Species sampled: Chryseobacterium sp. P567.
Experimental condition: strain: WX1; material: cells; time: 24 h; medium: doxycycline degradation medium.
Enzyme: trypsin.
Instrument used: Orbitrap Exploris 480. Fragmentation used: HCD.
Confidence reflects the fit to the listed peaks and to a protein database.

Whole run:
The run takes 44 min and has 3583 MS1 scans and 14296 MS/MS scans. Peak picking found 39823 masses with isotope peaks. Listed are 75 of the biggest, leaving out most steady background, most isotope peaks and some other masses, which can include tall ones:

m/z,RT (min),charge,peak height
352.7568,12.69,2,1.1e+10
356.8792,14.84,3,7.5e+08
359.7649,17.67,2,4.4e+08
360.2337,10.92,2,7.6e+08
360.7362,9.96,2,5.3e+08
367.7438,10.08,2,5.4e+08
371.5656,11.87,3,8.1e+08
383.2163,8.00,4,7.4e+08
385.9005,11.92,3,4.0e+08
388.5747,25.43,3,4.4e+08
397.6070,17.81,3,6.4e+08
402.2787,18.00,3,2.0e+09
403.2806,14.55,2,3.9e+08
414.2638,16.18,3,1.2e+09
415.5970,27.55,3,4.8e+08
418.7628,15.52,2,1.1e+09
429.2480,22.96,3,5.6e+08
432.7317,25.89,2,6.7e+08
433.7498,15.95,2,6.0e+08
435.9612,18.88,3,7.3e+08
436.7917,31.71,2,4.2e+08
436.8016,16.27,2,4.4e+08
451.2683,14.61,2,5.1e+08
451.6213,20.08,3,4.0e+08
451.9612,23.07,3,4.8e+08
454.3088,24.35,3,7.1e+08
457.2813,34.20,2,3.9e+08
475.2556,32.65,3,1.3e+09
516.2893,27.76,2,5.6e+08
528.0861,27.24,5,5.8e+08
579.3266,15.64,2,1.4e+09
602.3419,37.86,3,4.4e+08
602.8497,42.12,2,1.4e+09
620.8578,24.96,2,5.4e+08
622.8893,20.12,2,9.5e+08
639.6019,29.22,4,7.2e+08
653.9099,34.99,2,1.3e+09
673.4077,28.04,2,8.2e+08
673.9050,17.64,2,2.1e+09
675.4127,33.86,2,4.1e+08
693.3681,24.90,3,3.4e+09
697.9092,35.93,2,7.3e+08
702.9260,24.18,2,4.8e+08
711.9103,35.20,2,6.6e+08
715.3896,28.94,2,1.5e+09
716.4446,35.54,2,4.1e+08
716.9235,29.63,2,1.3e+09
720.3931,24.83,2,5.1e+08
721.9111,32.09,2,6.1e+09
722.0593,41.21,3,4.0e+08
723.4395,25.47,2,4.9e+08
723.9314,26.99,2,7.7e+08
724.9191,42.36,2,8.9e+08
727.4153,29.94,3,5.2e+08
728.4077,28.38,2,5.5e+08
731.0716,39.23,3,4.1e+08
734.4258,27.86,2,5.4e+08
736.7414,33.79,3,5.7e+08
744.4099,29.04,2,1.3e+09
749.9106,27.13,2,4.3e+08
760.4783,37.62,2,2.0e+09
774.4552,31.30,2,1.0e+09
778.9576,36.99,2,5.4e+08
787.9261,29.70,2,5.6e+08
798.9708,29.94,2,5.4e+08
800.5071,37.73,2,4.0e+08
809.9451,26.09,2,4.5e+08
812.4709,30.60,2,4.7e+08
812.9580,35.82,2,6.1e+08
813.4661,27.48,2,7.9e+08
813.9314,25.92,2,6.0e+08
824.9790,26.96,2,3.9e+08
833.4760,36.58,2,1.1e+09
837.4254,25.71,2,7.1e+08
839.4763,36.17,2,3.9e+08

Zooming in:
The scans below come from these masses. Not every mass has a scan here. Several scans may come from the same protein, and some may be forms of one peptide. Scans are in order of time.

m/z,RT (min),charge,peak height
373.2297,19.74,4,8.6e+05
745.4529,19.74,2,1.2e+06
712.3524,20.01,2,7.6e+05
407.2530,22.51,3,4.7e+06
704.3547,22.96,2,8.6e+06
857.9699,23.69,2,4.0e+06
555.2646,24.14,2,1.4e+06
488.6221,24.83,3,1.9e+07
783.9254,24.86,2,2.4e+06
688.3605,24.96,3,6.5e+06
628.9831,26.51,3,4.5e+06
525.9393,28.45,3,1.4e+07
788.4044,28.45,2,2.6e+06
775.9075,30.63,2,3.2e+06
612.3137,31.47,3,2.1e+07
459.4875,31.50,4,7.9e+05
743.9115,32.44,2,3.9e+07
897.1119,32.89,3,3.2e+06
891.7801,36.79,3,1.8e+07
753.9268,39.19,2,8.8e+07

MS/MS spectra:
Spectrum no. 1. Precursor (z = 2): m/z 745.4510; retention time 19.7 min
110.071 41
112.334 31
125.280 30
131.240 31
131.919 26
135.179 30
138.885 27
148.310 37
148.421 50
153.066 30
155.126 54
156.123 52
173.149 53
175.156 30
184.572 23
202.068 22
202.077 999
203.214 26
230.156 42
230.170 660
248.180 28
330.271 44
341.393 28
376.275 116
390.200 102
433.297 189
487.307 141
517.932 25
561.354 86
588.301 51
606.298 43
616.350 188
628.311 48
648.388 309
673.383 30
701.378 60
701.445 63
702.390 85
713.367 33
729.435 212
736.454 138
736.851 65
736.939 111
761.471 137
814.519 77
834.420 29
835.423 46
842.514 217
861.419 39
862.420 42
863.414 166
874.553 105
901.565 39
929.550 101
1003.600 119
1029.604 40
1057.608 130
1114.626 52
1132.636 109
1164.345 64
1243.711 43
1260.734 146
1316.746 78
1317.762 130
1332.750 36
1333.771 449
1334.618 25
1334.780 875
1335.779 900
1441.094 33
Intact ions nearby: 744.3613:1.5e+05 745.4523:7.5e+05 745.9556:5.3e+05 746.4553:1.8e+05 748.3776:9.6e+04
Peak identities:
ion	m/z
intact tag	230.170
a1	330.271
y1	376.275
y2	433.297
b2	487.307
y3	561.354
b3	616.350
y4	648.388
b4	729.435
p-H2O 2+	736.454
p-NH3 2+	736.939
y5	761.471
a5	814.519
b5	842.514
y6	874.553
b6	929.550
y7	1003.600
b7	1057.608
b8	1114.626
y8	1132.636
Sequences that fit:
1) K(+229.16)EELLSQGK(+229.16): 95%
From: Alcaligin biosynthesis protein (EU348_10540, A0A411DMM4, Chryseobacterium indologenes)

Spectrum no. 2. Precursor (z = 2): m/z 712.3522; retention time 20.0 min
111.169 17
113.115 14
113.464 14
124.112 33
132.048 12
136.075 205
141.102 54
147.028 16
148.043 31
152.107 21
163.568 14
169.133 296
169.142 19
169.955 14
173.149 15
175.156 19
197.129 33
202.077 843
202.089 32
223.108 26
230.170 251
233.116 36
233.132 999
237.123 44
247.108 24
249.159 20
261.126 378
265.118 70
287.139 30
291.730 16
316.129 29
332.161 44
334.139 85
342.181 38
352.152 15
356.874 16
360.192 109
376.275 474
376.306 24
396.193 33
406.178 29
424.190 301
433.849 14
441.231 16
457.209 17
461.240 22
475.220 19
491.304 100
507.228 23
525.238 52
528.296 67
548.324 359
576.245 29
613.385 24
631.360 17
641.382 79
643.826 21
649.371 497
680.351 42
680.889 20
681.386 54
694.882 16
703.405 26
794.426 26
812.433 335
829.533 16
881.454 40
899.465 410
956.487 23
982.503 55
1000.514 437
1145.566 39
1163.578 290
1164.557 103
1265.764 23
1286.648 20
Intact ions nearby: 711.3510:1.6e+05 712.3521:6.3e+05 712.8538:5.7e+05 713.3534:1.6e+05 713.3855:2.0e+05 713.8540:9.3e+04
Peak identities:
ion	m/z
immonium Y	136.075
b2-CH4SO	197.129
intact tag	230.170
a2	233.132
int. YT-CO	237.123
int. YT-H2O	247.108
b2	261.126
int. YT	265.118
int. YTS-H2O	334.139
int. YTS	352.152
b3-CH4SO	360.192
y1	376.275
a3	396.193
b3-H2O	406.178
b3	424.190
y6-H2O 2+	441.231
b4-CH4SO	461.240
y2	491.304
b4-H2O	507.228
b4	525.238
y3	548.324
y4-H2O	631.360
y4	649.371
p-CH4SO 2+	680.351
y5-H2O	794.426
y5	812.433
y6-H2O	881.454
y6	899.465
y7-H2O	982.503
y7	1000.514
y8-H2O	1145.566
y8	1163.578
Sequences that fit:
1) M(+15.99)IYTSYTGDK(+229.16): 99%
From: S9 family peptidase (EU348_11230, A0A411DMX8, Chryseobacterium indologenes)

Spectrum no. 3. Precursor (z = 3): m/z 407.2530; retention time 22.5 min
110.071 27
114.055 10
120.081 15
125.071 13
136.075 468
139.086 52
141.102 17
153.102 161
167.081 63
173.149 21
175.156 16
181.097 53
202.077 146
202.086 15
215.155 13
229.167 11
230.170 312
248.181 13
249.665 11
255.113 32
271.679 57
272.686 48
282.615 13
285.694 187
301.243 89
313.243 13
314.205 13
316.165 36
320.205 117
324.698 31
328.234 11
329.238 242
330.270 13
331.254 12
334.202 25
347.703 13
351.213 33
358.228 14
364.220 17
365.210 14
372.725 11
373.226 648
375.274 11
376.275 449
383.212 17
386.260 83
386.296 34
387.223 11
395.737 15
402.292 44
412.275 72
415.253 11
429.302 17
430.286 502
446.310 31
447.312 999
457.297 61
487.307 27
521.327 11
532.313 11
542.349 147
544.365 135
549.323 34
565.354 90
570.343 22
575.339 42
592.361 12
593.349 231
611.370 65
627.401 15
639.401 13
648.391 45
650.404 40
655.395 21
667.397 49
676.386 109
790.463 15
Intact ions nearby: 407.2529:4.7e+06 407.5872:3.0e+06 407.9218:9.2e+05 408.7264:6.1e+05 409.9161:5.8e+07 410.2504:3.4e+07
Peak identities:
ion	m/z
immonium Y	136.075
int. T(-18.01)P-CO	153.102
int. T(-18.01)P	181.097
intact tag	230.170
y3 2+	272.686
a1	301.243
y4 2+	314.205
b1	329.238
y1	376.275
y5-NH3 2+	387.223
y5 2+	395.737
a2	402.292
b2-H2O	412.275
y2-H2O	429.302
b2	430.286
y2	447.312
y3	544.365
a3	565.354
b3-H2O	575.339
b3	593.349
y4	627.401
a4	648.391
b4	676.386
y5	790.463
Sequences that fit:
1) (+229.16)-VTYT(-18.01)PAK(+229.16): 90%
From: S9 family peptidase (EU348_11230, A0A411DMX8, Chryseobacterium indologenes)

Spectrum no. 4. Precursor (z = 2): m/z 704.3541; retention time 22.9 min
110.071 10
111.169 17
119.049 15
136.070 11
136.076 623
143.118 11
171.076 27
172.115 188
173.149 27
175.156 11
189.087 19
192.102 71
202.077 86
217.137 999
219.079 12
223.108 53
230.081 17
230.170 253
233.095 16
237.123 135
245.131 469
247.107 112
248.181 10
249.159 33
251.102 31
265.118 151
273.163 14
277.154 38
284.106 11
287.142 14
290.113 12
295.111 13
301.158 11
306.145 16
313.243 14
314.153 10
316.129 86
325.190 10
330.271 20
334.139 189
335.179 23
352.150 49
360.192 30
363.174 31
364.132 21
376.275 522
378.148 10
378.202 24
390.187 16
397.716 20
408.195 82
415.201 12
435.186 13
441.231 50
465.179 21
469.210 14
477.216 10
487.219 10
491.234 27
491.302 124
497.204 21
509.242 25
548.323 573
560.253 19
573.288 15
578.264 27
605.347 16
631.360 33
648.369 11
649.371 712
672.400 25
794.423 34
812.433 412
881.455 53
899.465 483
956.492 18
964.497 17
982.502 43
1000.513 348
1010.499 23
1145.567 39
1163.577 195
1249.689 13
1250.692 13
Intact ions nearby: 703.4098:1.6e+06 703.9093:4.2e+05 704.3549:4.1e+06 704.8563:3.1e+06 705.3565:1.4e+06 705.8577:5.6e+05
Against scan 2, the neutral mass is about 16.00 Da lighter. Recurring here: that scan's y1, y2, y3, y4, y5, y6, y7 and y8. Shifted by that mass: scan 2's b2 to 245.131, b3 to 408.195, b4 to 509.242.
Peak identities:
ion	m/z
immonium Y	136.076
int. TS-H2O	171.076
int. TS	189.087
a2	217.137
int. SY-CO	223.108
intact tag	230.170
int. YT-CO	237.123
b2	245.131
int. YT-H2O	247.107
int. IY-CO	249.159
int. SY	251.102
int. YT	265.118
int. IY	277.154
int. YTS-H2O	334.139
int. YTS	352.150
int. IYT-H2O	360.192
y1	376.275
int. IYT	378.202
b3-H2O	390.187
y5-H2O 2+	397.716
b3	408.195
y6-H2O 2+	441.231
b4-H2O	491.234
y2	491.302
b4	509.242
y3	548.323
y8-H2O 2+	573.288
b5-H2O	578.264
y4-H2O	631.360
y4	649.371
y5-H2O	794.423
y5	812.433
y6-H2O	881.455
y6	899.465
y7-H2O	982.502
y7	1000.513
y8-H2O	1145.567
y8	1163.577
Sequences that fit:
1) MIYTSYTGDK(+229.16): 99%
From: S9 family peptidase (EU348_11230, A0A411DMX8, Chryseobacterium indologenes)

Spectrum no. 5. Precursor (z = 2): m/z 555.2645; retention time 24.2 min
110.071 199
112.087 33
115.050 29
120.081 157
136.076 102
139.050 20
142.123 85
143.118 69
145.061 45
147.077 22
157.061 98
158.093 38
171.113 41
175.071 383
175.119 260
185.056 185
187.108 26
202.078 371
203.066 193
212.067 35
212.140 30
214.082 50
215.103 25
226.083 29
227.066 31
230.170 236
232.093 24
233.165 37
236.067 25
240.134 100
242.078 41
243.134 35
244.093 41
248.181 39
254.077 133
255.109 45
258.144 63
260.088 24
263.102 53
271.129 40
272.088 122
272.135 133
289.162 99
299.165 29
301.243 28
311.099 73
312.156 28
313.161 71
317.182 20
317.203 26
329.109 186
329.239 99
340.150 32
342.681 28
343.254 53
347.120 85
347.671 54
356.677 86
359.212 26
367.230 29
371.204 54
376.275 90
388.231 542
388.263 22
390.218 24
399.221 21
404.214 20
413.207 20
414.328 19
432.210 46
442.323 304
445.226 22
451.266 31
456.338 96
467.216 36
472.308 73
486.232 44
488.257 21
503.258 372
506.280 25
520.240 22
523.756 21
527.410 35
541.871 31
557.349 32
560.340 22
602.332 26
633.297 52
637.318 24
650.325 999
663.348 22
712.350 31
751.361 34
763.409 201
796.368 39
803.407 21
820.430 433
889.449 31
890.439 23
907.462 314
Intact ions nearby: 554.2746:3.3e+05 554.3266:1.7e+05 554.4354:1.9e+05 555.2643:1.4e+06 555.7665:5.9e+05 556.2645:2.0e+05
Peak identities:
ion	m/z
immonium R-NH3	112.087
immonium F	120.081
int. GL-CO	143.118
int. SG	145.061
y1-NH3	158.093
int. GL	171.113
a2	175.071
y1	175.119
b2-H2O	185.056
int. DV-CO	187.108
b2	203.066
int. SSG-H2O	214.082
int. DV	215.103
int. SSG	232.093
int. SGL-H2O	240.134
int. SGL	258.144
int. FD	263.102
b3-H2O	272.088
y2-NH3	272.135
y2	289.162
b4-H2O	329.109
b4	347.120
y3-NH3	371.204
y3	388.231
y8-H2O 2+	445.226
y4-NH3	486.232
y4	503.258
y5-NH3	633.297
y5	650.325
y6	763.409
y7-NH3	803.407
y7	820.430
y8-H2O	889.449
y8-NH3	890.439
y8	907.462
Sequences that fit:
1) DSSGLFDVNR: 99%
From: Alcaligin biosynthesis protein (EU348_10540, A0A411DMM4, Chryseobacterium indologenes)

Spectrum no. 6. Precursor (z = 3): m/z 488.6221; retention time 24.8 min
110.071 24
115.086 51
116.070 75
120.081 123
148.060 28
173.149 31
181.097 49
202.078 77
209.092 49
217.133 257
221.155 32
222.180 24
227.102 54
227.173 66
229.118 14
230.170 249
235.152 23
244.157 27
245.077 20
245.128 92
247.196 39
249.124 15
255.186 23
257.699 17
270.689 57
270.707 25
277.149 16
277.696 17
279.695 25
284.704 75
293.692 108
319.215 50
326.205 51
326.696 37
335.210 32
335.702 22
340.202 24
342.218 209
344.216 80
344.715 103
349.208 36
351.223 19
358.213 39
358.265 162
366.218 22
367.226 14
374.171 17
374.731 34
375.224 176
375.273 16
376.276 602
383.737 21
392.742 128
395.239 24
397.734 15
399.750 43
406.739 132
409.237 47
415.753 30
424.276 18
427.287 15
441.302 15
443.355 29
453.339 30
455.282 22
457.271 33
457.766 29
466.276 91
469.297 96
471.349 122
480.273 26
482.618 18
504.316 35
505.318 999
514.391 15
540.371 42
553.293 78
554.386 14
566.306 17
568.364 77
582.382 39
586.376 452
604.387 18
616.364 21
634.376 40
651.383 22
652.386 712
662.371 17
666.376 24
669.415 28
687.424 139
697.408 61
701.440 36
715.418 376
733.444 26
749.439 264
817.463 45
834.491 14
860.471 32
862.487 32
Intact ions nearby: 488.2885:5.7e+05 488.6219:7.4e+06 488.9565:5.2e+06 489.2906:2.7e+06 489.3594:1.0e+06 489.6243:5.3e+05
Peak identities:
ion	m/z
immonium F	120.081
int. EP-H2O	209.092
int. PF-CO	217.133
int. EP	227.102
b2-H2O 2+	227.173
int. ID	229.118
intact tag	230.170
y2-H2O 2+	244.157
int. DE	245.077
int. PF	245.128
b3 2+	293.692
y3 2+	326.696
b4-H2O 2+	349.208
b4 2+	358.213
y1-H2O	358.265
y4-H2O 2+	366.218
int. EPF	374.171
y4 2+	375.224
y1	376.276
b5-H2O 2+	397.734
b5 2+	406.739
a2	443.355
b2-H2O	453.339
b2	471.349
b6 2+	480.273
p-H2O 3+	482.618
y2	505.318
b3-H2O	568.364
b3	586.376
y3-H2O	634.376
y3	652.386
a4	687.424
b4-H2O	697.408
b4	715.418
y4	749.439
y5-H2O	860.471
Sequences that fit:
1) K(+229.16)IDEPFEK(+229.16): 50%
2) (+229.16)-KIDEPFEK(+229.16): 40%
These differ only in where the modification sits.
From: S9 family peptidase (EU348_11230, A0A411DMX8, Chryseobacterium indologenes)

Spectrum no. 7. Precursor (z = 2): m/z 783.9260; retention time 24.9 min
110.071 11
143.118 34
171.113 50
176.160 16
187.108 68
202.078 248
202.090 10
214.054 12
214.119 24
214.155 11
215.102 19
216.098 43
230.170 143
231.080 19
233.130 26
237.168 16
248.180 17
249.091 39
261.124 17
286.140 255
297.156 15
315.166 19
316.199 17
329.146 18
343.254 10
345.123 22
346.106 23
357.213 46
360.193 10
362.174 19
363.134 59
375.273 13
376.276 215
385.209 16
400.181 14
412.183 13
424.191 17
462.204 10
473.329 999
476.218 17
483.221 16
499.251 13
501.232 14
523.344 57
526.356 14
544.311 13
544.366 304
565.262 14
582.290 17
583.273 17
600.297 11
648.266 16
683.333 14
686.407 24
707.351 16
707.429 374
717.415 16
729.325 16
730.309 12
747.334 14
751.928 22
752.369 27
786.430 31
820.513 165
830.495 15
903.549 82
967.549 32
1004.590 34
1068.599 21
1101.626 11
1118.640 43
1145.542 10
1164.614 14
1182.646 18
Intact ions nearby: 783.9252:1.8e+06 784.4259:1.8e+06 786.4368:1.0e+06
Peak identities:
ion	m/z
a2	143.118
b2	171.113
int. DV-CO	187.108
int. VN	214.119
int. DV	215.102
int. NT	216.098
intact tag	230.170
int. TM(+15.99)-H2O	231.080
int. TM(+15.99)	249.091
b3	286.140
int. VNT-H2O	297.156
int. VNT	315.166
int. DVN	329.146
int. NTM(+15.99)-H2O	345.123
a4	357.213
int. TM(+15.99)I	362.174
int. NTM(+15.99)	363.134
y1	376.276
b4	385.209
int. ADVN	400.181
int. M(+15.99)IY	424.191
int. VNTM(+15.99)	462.204
y2	473.329
int. NTM(+15.99)I	476.218
b5	499.251
y3-H2O	526.356
y3	544.366
b6-H2O	582.290
b6-NH3	583.273
b6	600.297
b7-CH4SO	683.333
y4	707.429
b7-H2O	729.325
b7-NH3	730.309
b7	747.334
p-CH4SO 2+	751.928
y5	820.513
y6-CH4SO	903.549
y6	967.549
y7	1068.599
y8-CH4SO	1118.640
y8	1182.646
Sequences that fit:
1) VADVNTM(+15.99)IYAPK(+229.16): 99%
From: Large ribosomal subunit protein uL23 (rplW, A0A411DNH2, Chryseobacterium indologenes)

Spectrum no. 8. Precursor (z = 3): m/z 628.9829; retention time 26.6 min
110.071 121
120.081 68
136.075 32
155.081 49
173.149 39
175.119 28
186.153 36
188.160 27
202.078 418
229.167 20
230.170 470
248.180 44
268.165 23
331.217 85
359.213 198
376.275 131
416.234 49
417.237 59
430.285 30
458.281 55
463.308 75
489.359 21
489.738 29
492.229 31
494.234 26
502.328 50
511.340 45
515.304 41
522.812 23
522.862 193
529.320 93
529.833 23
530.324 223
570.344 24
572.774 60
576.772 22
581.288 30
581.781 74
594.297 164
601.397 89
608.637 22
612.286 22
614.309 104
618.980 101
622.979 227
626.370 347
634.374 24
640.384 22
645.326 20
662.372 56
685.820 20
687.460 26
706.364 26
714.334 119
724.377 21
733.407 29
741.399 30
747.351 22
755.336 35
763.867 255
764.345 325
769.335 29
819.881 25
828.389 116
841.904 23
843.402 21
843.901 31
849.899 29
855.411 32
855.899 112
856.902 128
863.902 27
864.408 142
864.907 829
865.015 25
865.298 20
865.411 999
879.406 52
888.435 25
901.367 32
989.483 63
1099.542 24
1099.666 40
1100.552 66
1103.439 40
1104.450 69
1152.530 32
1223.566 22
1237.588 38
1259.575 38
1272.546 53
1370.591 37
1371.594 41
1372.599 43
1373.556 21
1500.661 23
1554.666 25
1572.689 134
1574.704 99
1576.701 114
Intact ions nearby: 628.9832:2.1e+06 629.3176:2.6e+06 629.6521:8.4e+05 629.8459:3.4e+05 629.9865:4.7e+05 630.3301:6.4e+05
Peak identities:
ion	m/z
immonium F	120.081
immonium Y	136.075
intact tag	230.170
a1	331.217
b1	359.213
y1	376.275
a2	430.285
b2	458.281
y2	463.308
y6 2+	489.738
b3	515.304
y8 2+	576.772
y9 2+	612.286
p-H2O 3+	622.979
y3	626.370
a4	634.374
b4	662.372
y10 2+	685.820
y11 2+	714.334
b5	733.407
y12 2+	763.867
y8	1152.530
y9	1223.566
b10	1259.575
Sequences that fit:
1) (+229.16)-EVGFASSTNDYSK(+229.16), carrying a sodium ion in place of a proton (+21.982 Da) at an undetermined site: 90%
From: S9 family peptidase (EU348_11230, A0A411DMX8, Chryseobacterium indologenes)

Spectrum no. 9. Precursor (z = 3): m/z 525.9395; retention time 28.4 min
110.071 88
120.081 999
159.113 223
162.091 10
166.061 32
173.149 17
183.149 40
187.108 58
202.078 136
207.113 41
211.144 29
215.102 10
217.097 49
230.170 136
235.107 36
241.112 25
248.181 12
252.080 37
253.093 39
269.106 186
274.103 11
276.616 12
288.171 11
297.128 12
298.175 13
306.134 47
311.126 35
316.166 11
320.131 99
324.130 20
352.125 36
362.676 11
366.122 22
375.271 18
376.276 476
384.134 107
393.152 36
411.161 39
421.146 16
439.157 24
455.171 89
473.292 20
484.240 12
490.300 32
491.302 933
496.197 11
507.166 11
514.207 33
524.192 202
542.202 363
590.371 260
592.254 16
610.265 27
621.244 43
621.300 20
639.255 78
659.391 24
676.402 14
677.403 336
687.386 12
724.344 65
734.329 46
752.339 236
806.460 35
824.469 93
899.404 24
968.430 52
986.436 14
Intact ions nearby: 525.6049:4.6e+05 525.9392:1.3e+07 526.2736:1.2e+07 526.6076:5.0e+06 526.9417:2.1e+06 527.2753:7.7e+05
Peak identities:
ion	m/z
immonium H	110.071
immonium F	120.081
int. SV-CO	159.113
int. PL-CO	183.149
int. SV	187.108
int. FS-CO	207.113
int. PL	211.144
int. VD	215.102
int. FS-H2O	217.097
intact tag	230.170
int. FS	235.107
a2	241.112
int. HD	253.093
b2	269.106
int. DAS	274.103
int. SPL	298.175
b6-H2O 2+	311.126
b6 2+	320.131
int. HDA	324.130
b3-H2O	366.122
y1	376.276
b3	384.134
int. HDAS	411.161
b4	455.171
y2-H2O	473.292
y2	491.302
a5	514.207
b5-H2O	524.192
b5	542.202
y3	590.371
b6-H2O	621.244
b6	639.255
y4-H2O	659.391
y4	677.403
a7	724.344
b7-H2O	734.329
b7	752.339
y5-H2O	806.460
y5	824.469
b8	899.404
b9-H2O	968.430
b9	986.436
Sequences that fit:
1) MHDASPLFSVDK(+229.16): 99%
From: S9 family peptidase (EU348_11230, A0A411DMX8, Chryseobacterium indologenes)

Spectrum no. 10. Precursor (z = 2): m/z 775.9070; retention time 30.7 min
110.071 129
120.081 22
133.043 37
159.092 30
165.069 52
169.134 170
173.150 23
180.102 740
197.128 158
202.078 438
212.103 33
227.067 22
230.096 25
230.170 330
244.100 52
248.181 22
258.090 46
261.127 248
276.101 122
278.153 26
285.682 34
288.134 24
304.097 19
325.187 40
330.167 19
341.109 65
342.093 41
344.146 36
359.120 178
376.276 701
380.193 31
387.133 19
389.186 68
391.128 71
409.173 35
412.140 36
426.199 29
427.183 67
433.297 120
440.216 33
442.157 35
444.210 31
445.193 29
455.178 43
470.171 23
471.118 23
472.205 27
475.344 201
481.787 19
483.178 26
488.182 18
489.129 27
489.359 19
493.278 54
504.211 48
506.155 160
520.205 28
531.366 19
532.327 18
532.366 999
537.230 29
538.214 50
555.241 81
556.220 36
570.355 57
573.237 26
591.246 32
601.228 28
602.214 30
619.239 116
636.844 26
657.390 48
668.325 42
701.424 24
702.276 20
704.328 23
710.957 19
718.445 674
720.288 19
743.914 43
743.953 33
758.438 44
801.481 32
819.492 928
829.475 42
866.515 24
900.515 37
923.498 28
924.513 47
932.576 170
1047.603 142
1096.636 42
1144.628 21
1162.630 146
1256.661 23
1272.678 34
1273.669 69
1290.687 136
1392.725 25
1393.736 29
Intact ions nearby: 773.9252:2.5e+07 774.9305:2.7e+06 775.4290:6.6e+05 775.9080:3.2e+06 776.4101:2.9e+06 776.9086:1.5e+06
Peak identities:
ion	m/z
immonium W	159.092
b2-CH4SO	197.128
intact tag	230.170
b2	261.127
int. M(+15.99)Q	276.101
int. TW	288.134
b3-CH4SO	325.187
int. DIT	330.167
int. DDI	344.146
int. QDD	359.120
y1	376.276
b3	389.186
int. M(+15.99)QD	391.128
b4-CH4SO	440.216
int. DDIT	445.193
int. QDDI	472.205
y2	475.344
b4	504.211
int. M(+15.99)QDD	506.155
y3	532.366
b5-CH4SO	555.241
a5	591.246
b5-H2O	601.228
b5-NH3	602.214
b5	619.239
y9-H2O 2+	636.844
b6-CH4SO	668.325
y4-NH3	701.424
y4	718.445
p-CH4SO 2+	743.914
y5-H2O	801.481
y5	819.492
y6	932.576
y7	1047.603
y8-H2O	1144.628
y8	1162.630
y9-H2O	1272.678
y9-NH3	1273.669
y9	1290.687
Sequences that fit:
1) LM(+15.99)QDDITWGVK(+229.16): 99%
From: S9 family peptidase (EU348_11230, A0A411DMX8, Chryseobacterium indologenes)

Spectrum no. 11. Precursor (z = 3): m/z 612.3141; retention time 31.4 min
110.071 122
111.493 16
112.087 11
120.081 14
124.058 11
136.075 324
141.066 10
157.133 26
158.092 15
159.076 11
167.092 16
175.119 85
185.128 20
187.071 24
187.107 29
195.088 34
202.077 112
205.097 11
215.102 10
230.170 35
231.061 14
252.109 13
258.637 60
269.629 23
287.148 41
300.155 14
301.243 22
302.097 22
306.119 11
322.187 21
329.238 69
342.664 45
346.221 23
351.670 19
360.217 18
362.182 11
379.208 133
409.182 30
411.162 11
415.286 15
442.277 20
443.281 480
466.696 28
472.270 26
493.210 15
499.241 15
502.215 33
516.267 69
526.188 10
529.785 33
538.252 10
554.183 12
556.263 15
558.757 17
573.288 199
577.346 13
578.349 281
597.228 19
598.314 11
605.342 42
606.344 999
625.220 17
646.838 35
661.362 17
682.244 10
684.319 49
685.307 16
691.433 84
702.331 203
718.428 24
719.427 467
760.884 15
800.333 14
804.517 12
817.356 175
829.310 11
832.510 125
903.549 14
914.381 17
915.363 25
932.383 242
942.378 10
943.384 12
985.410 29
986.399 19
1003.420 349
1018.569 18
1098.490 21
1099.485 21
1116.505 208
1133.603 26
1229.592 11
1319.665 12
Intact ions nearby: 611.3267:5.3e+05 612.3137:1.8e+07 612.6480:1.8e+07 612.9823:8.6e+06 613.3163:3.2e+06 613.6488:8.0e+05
Peak identities:
ion	m/z
immonium H	110.071
immonium R-NH3	112.087
immonium F	120.081
immonium Y	136.075
int. LA-CO	157.133
y1-NH3	158.092
int. AD-CO	159.076
int. GH-CO	167.092
y1	175.119
int. LA	185.128
int. AD	187.071
int. GH	195.088
int. GF	205.097
intact tag	230.170
int. DD	231.061
int. GHG	252.109
y4 2+	258.637
y5 2+	287.148
int. LAD	300.155
a1	301.243
int. ADD	302.097
y2	322.187
b1	329.238
y6-H2O 2+	342.664
y6 2+	351.670
y3-NH3	362.182
y3	379.208
y7 2+	409.182
a2	415.286
b2	443.281
y8 2+	466.696
y9-H2O 2+	493.210
y4-NH3	499.241
y9 2+	502.215
y4	516.267
y5-NH3	556.263
y10 2+	558.757
y5	573.288
a3	578.349
b3	606.344
y6-H2O	684.319
y6-NH3	685.307
a4	691.433
y6	702.331
b4	719.427
y7-NH3	800.333
a5	804.517
y7	817.356
b5	832.510
b6	903.549
y8-H2O	914.381
y8-NH3	915.363
y8	932.383
y9-H2O	985.410
y9-NH3	986.399
y9	1003.420
b7	1018.569
y10-H2O	1098.490
y10-NH3	1099.485
y10	1116.505
b8	1133.603
y11	1229.592
b10	1319.665
Sequences that fit:
1) (+229.16)-VNYILADDEGHGFR: 99%
From: S9 family peptidase (EU348_11230, A0A411DMX8, Chryseobacterium indologenes)

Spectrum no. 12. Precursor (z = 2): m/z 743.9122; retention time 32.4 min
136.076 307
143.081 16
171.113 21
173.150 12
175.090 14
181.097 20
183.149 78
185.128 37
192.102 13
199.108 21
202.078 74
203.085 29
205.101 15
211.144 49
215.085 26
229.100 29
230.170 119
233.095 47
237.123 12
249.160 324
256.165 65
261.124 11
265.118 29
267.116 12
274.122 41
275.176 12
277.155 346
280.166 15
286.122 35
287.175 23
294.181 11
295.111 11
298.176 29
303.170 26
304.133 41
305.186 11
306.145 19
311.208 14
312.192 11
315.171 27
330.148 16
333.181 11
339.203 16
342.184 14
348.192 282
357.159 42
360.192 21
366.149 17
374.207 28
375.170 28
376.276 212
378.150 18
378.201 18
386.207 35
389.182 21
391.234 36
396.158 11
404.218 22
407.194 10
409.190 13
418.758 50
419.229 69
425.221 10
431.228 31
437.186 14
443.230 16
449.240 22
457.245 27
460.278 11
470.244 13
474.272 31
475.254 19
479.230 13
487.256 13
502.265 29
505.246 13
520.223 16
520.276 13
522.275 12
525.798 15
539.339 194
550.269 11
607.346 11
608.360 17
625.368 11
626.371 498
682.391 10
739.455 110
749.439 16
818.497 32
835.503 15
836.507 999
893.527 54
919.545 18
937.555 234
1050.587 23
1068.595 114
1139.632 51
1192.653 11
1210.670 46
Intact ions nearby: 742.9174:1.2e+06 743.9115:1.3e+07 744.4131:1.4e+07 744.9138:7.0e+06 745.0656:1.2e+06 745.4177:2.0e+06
Peak identities:
ion	m/z
immonium Y	136.076
int. AA	143.081
int. TP-CO	171.113
int. AM-CO	175.090
int. TP-H2O	181.097
int. PI-CO	183.149
int. LA	185.128
int. TP	199.108
int. AM	203.085
int. MT-CO	205.101
int. PI	211.144
int. MT-H2O	215.085
intact tag	230.170
int. MT	233.095
a2	249.160
int. LAA	256.165
int. AAM	274.122
b2	277.155
int. PIS-H2O	280.166
int. AMT-H2O	286.122
int. TPI-H2O	294.181
int. PIS	298.176
int. AMT	304.133
int. TPI	312.192
int. MTP	330.148
b3	348.192
int. AAMT	375.170
y1	376.276
a4	391.234
y5 2+	418.758
b4	419.229
int. MTPI	443.230
y6-H2O 2+	460.278
a5	522.275
y7-H2O 2+	525.798
y2	539.339
b5	550.269
y3-H2O	608.360
y3	626.371
y4	739.455
y5-H2O	818.497
y5	836.507
y6-H2O	919.545
y6	937.555
y7-H2O	1050.587
y7	1068.595
y8	1139.632
y9-H2O	1192.653
y9	1210.670
Sequences that fit:
1) YLAAMTPISYK(+229.16): 99%
From: S9 family peptidase (EU348_11230, A0A411DMX8, Chryseobacterium indologenes)

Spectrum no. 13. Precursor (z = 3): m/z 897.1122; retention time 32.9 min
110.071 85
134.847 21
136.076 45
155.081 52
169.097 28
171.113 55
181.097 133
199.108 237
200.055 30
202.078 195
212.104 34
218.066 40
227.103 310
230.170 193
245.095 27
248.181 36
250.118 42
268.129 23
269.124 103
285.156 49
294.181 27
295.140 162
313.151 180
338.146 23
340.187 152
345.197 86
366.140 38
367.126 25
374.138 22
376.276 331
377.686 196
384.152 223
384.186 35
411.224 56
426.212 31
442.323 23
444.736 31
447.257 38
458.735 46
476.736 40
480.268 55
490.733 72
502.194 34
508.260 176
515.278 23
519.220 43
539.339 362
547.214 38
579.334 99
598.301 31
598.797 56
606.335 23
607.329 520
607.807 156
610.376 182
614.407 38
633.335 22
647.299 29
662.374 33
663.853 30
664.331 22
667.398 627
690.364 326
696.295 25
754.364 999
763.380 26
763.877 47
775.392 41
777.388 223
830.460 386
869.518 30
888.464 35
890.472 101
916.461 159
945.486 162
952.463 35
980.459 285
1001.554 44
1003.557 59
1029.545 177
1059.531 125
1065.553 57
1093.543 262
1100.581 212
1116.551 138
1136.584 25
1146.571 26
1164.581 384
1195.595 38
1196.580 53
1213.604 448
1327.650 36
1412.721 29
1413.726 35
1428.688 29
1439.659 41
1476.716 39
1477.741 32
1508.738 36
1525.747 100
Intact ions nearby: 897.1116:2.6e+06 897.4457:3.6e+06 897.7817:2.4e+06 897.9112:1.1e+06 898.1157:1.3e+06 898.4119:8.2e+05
Peak identities:
ion	m/z
immonium Y	136.076
int. PG	155.081
int. AP	169.097
int. PT-CO	171.113
int. PT-H2O	181.097
int. PT	199.108
int. NP	212.104
int. PE	227.103
intact tag	230.170
int. M(+15.99)P	245.095
int. NPG	269.124
int. PTN-H2O	295.140
int. PTN	313.151
int. PEL	340.187
b1	345.197
int. M(+15.99)PE	374.138
y1	376.276
int. PGND	384.152
int. APTN	384.186
int. PELA	411.224
a2	480.268
b2	508.260
y2	539.339
int. PGNDY	547.214
a3	579.334
y9-H2O 2+	598.301
y9-NH3 2+	598.797
b3	607.329
y3	610.376
y10 2+	664.331
y4	667.398
b4-CH4SO	690.364
b4	754.364
y12 2+	763.380
y12 2+ 13C	763.877
y5	830.460
b6-CH4SO	916.461
y6	945.486
a6	952.463
b6	980.459
b7-CH4SO	1029.545
y7	1059.531
a7	1065.553
b7	1093.543
b8-CH4SO	1100.581
y8	1116.551
a8	1136.584
b8-H2O	1146.571
b8	1164.581
y9-H2O	1195.595
y9-NH3	1196.580
y9	1213.604
y10	1327.650
b11-CH4SO	1412.721
b11-CH4SO 13C	1413.726
y11	1428.688
b11	1476.716
y12	1525.747
Sequences that fit:
1) (+229.16)-DYVM(+15.99)PELAPTNPGNDYGAYK(+229.16): 99%
From: Gfo/Idh/MocA family oxidoreductase (EG352_10395, A0AAD0YW37, Chryseobacterium indologenes)

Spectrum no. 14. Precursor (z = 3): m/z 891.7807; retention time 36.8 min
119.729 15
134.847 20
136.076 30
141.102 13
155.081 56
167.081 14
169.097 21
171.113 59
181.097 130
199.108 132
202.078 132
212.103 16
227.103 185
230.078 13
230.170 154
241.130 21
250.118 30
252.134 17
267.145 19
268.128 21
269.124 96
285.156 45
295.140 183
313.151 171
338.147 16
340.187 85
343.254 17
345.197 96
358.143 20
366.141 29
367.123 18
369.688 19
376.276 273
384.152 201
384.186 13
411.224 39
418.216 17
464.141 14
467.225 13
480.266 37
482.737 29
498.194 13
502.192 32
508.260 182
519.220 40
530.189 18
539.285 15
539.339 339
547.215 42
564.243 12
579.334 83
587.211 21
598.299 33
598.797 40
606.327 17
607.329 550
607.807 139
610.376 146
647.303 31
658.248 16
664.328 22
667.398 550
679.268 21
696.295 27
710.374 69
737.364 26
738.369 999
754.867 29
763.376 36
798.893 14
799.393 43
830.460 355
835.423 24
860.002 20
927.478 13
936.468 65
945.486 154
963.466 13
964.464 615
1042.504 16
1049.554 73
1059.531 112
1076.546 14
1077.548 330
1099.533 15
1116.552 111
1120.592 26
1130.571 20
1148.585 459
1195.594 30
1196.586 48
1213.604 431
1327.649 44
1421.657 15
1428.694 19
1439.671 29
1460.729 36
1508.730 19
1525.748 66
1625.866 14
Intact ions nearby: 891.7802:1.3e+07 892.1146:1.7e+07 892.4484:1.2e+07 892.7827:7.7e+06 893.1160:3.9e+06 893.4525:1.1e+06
Relative to scan 13, this peptide measures about 15.99 Da lighter. Shared peaks include that scan's y7, y8, y9, y10, y10 2+, y11, y12 and y12 2+. Shifted by that mass: that scan's b4 to 738.369, b6 to 964.464, b7 to 1077.548, b8 to 1148.585, b11 to 1460.729.
Peak identities:
ion	m/z
immonium Y	136.076
int. AP-CO	141.102
int. PG	155.081
int. AP	169.097
int. PT-CO	171.113
int. PT-H2O	181.097
int. PT	199.108
int. NP	212.103
int. PE	227.103
int. ND	230.078
intact tag	230.170
int. NPG	269.124
int. PTN-H2O	295.140
int. PTN	313.151
int. PEL	340.187
b1	345.197
int. MPE	358.143
y1	376.276
int. PGND	384.152
int. APTN	384.186
int. PELA	411.224
int. PTNPG	467.225
a2	480.266
b2	508.260
y2	539.339
int. PGNDY	547.215
a3	579.334
y9-H2O 2+	598.299
y9-NH3 2+	598.797
b3	607.329
y3	610.376
y10 2+	664.328
y4	667.398
a4	710.374
b4	738.369
y12-NH3 2+	754.867
y12 2+	763.376
y13 2+	798.893
y5	830.460
b5	835.423
y6-H2O	927.478
a6	936.468
y6	945.486
b6	964.464
y7-NH3	1042.504
a7	1049.554
y7	1059.531
b7	1077.548
y8-NH3	1099.533
y8	1116.552
a8	1120.592
b8-H2O	1130.571
b8	1148.585
y9-H2O	1195.594
y9-NH3	1196.586
y9	1213.604
y10	1327.649
y11	1428.694
b11	1460.729
y12-NH3	1508.730
y12	1525.748
Sequences that fit:
1) (+229.16)-DYVMPELAPTNPGNDYGAYK(+229.16): 99%
From: Gfo/Idh/MocA family oxidoreductase (EG352_10395, A0AAD0YW37, Chryseobacterium indologenes)

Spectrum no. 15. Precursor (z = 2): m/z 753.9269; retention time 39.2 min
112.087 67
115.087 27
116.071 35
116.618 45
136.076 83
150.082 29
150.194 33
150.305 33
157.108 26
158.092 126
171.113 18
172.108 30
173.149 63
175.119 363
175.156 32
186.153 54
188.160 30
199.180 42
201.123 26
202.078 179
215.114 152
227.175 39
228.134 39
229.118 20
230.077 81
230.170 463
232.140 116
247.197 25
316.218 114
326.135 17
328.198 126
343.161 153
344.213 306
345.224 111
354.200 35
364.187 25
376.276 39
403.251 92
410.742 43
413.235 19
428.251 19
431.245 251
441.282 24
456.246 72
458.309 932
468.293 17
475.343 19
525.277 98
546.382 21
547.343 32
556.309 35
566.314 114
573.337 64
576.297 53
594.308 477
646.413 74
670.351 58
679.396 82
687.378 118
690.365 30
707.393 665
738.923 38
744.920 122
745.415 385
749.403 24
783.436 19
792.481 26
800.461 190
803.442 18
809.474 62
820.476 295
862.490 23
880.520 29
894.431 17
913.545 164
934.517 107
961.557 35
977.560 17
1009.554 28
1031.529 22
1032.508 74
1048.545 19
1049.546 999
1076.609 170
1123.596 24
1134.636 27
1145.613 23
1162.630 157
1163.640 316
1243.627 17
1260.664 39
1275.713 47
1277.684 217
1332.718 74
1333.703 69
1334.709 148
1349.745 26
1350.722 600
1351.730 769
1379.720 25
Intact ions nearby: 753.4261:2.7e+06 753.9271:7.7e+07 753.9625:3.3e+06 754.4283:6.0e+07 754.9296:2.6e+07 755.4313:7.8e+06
Peak identities:
ion	m/z
immonium R-NH3	112.087
immonium Y	136.076
y1-H2O	157.108
y1-NH3	158.092
int. LG	171.113
y1	175.119
int. II-CO	199.180
int. DI-CO	201.123
y2-NH3	215.114
int. II	227.175
int. IN	228.134
int. DI	229.118
int. ND	230.077
intact tag	230.170
y2	232.140
a1	316.218
y3-NH3	328.198
int. IND	343.161
b1	344.213
y3	345.224
int. SYI	364.187
a2	403.251
b2-H2O	413.235
b2	431.245
y4-NH3	441.282
int. IIND	456.246
y4	458.309
y5-NH3	556.309
a3	566.314
y5	573.337
b3-H2O	576.297
b3	594.308
y6-NH3	670.351
a4	679.396
y6	687.378
b4-NH3	690.365
b4	707.393
p-H2O 2+	744.920
p-NH3 2+	745.415
y7-NH3	783.436
a5	792.481
y7	800.461
b5-NH3	803.442
b5	820.476
y8	913.545
b6	934.517
b7-H2O	1031.529
b7	1049.546
y9	1076.609
a8	1134.636
b8-NH3	1145.613
b8	1162.630
y10	1163.640
b9	1275.713
Sequences that fit:
1) (+229.16)-NSYIINDILGR: 99%
From: Alcaligin biosynthesis protein (EU348_10540, A0A411DMM4, Chryseobacterium indologenes)

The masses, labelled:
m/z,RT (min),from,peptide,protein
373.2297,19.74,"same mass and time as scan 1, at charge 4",K(+229.16)EELLSQGK(+229.16),Alcaligin biosynthesis protein (A0A411DMM4)
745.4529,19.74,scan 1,K(+229.16)EELLSQGK(+229.16),Alcaligin biosynthesis protein (A0A411DMM4)
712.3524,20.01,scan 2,M(+15.99)IYTSYTGDK(+229.16),S9 family peptidase (A0A411DMX8)
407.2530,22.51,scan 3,(+229.16)-VTYT(-18.01)PAK(+229.16),S9 family peptidase (A0A411DMX8)
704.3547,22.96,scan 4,MIYTSYTGDK(+229.16),S9 family peptidase (A0A411DMX8)
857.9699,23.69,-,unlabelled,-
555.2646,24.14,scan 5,DSSGLFDVNR,Alcaligin biosynthesis protein (A0A411DMM4)
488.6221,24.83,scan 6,K(+229.16)IDEPFEK(+229.16) (site uncertain),S9 family peptidase (A0A411DMX8)
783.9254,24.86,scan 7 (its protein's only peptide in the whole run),VADVNTM(+15.99)IYAPK(+229.16),rplW (rests on one peptide)
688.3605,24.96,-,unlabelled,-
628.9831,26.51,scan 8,(+229.16)-EVGFASSTNDYSK(+229.16) with a sodium ion in place of a proton (+21.982 Da) (unlocalised),S9 family peptidase (A0A411DMX8)
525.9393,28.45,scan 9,MHDASPLFSVDK(+229.16),S9 family peptidase (A0A411DMX8)
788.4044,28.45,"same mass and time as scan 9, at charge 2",MHDASPLFSVDK(+229.16),S9 family peptidase (A0A411DMX8)
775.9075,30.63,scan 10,LM(+15.99)QDDITWGVK(+229.16),S9 family peptidase (A0A411DMX8)
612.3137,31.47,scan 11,(+229.16)-VNYILADDEGHGFR,S9 family peptidase (A0A411DMX8)
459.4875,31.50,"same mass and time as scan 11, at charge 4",(+229.16)-VNYILADDEGHGFR,S9 family peptidase (A0A411DMX8)
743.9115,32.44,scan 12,YLAAMTPISYK(+229.16),S9 family peptidase (A0A411DMX8)
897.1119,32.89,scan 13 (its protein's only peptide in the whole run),(+229.16)-DYVM(+15.99)PELAPTNPGNDYGAYK(+229.16),Gfo/Idh/MocA family oxidoreductase (A0AAD0YW37) (rests on one peptide)
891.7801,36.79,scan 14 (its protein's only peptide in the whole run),(+229.16)-DYVMPELAPTNPGNDYGAYK(+229.16),Gfo/Idh/MocA family oxidoreductase (A0AAD0YW37) (rests on one peptide)
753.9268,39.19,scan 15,(+229.16)-NSYIINDILGR,Alcaligin biosynthesis protein (A0A411DMM4)

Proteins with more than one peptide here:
- Scans 1, 5 and 15: 3 peptides of Alcaligin biosynthesis protein (EU348_10540, A0A411DMM4, Chryseobacterium indologenes). These scans cover residues 182-190, 357-366 and 401-411 of its 438 residues.
- Scans 2, 3, 4, 6, 8, 9, 10, 11 and 12: 8 peptides of S9 family peptidase (EU348_11230, A0A411DMX8, Chryseobacterium indologenes). These scans cover residues 64-71, 288-297, 322-334, 374-384, 465-475, 557-568, 603-616 and 662-668 of its 677 residues.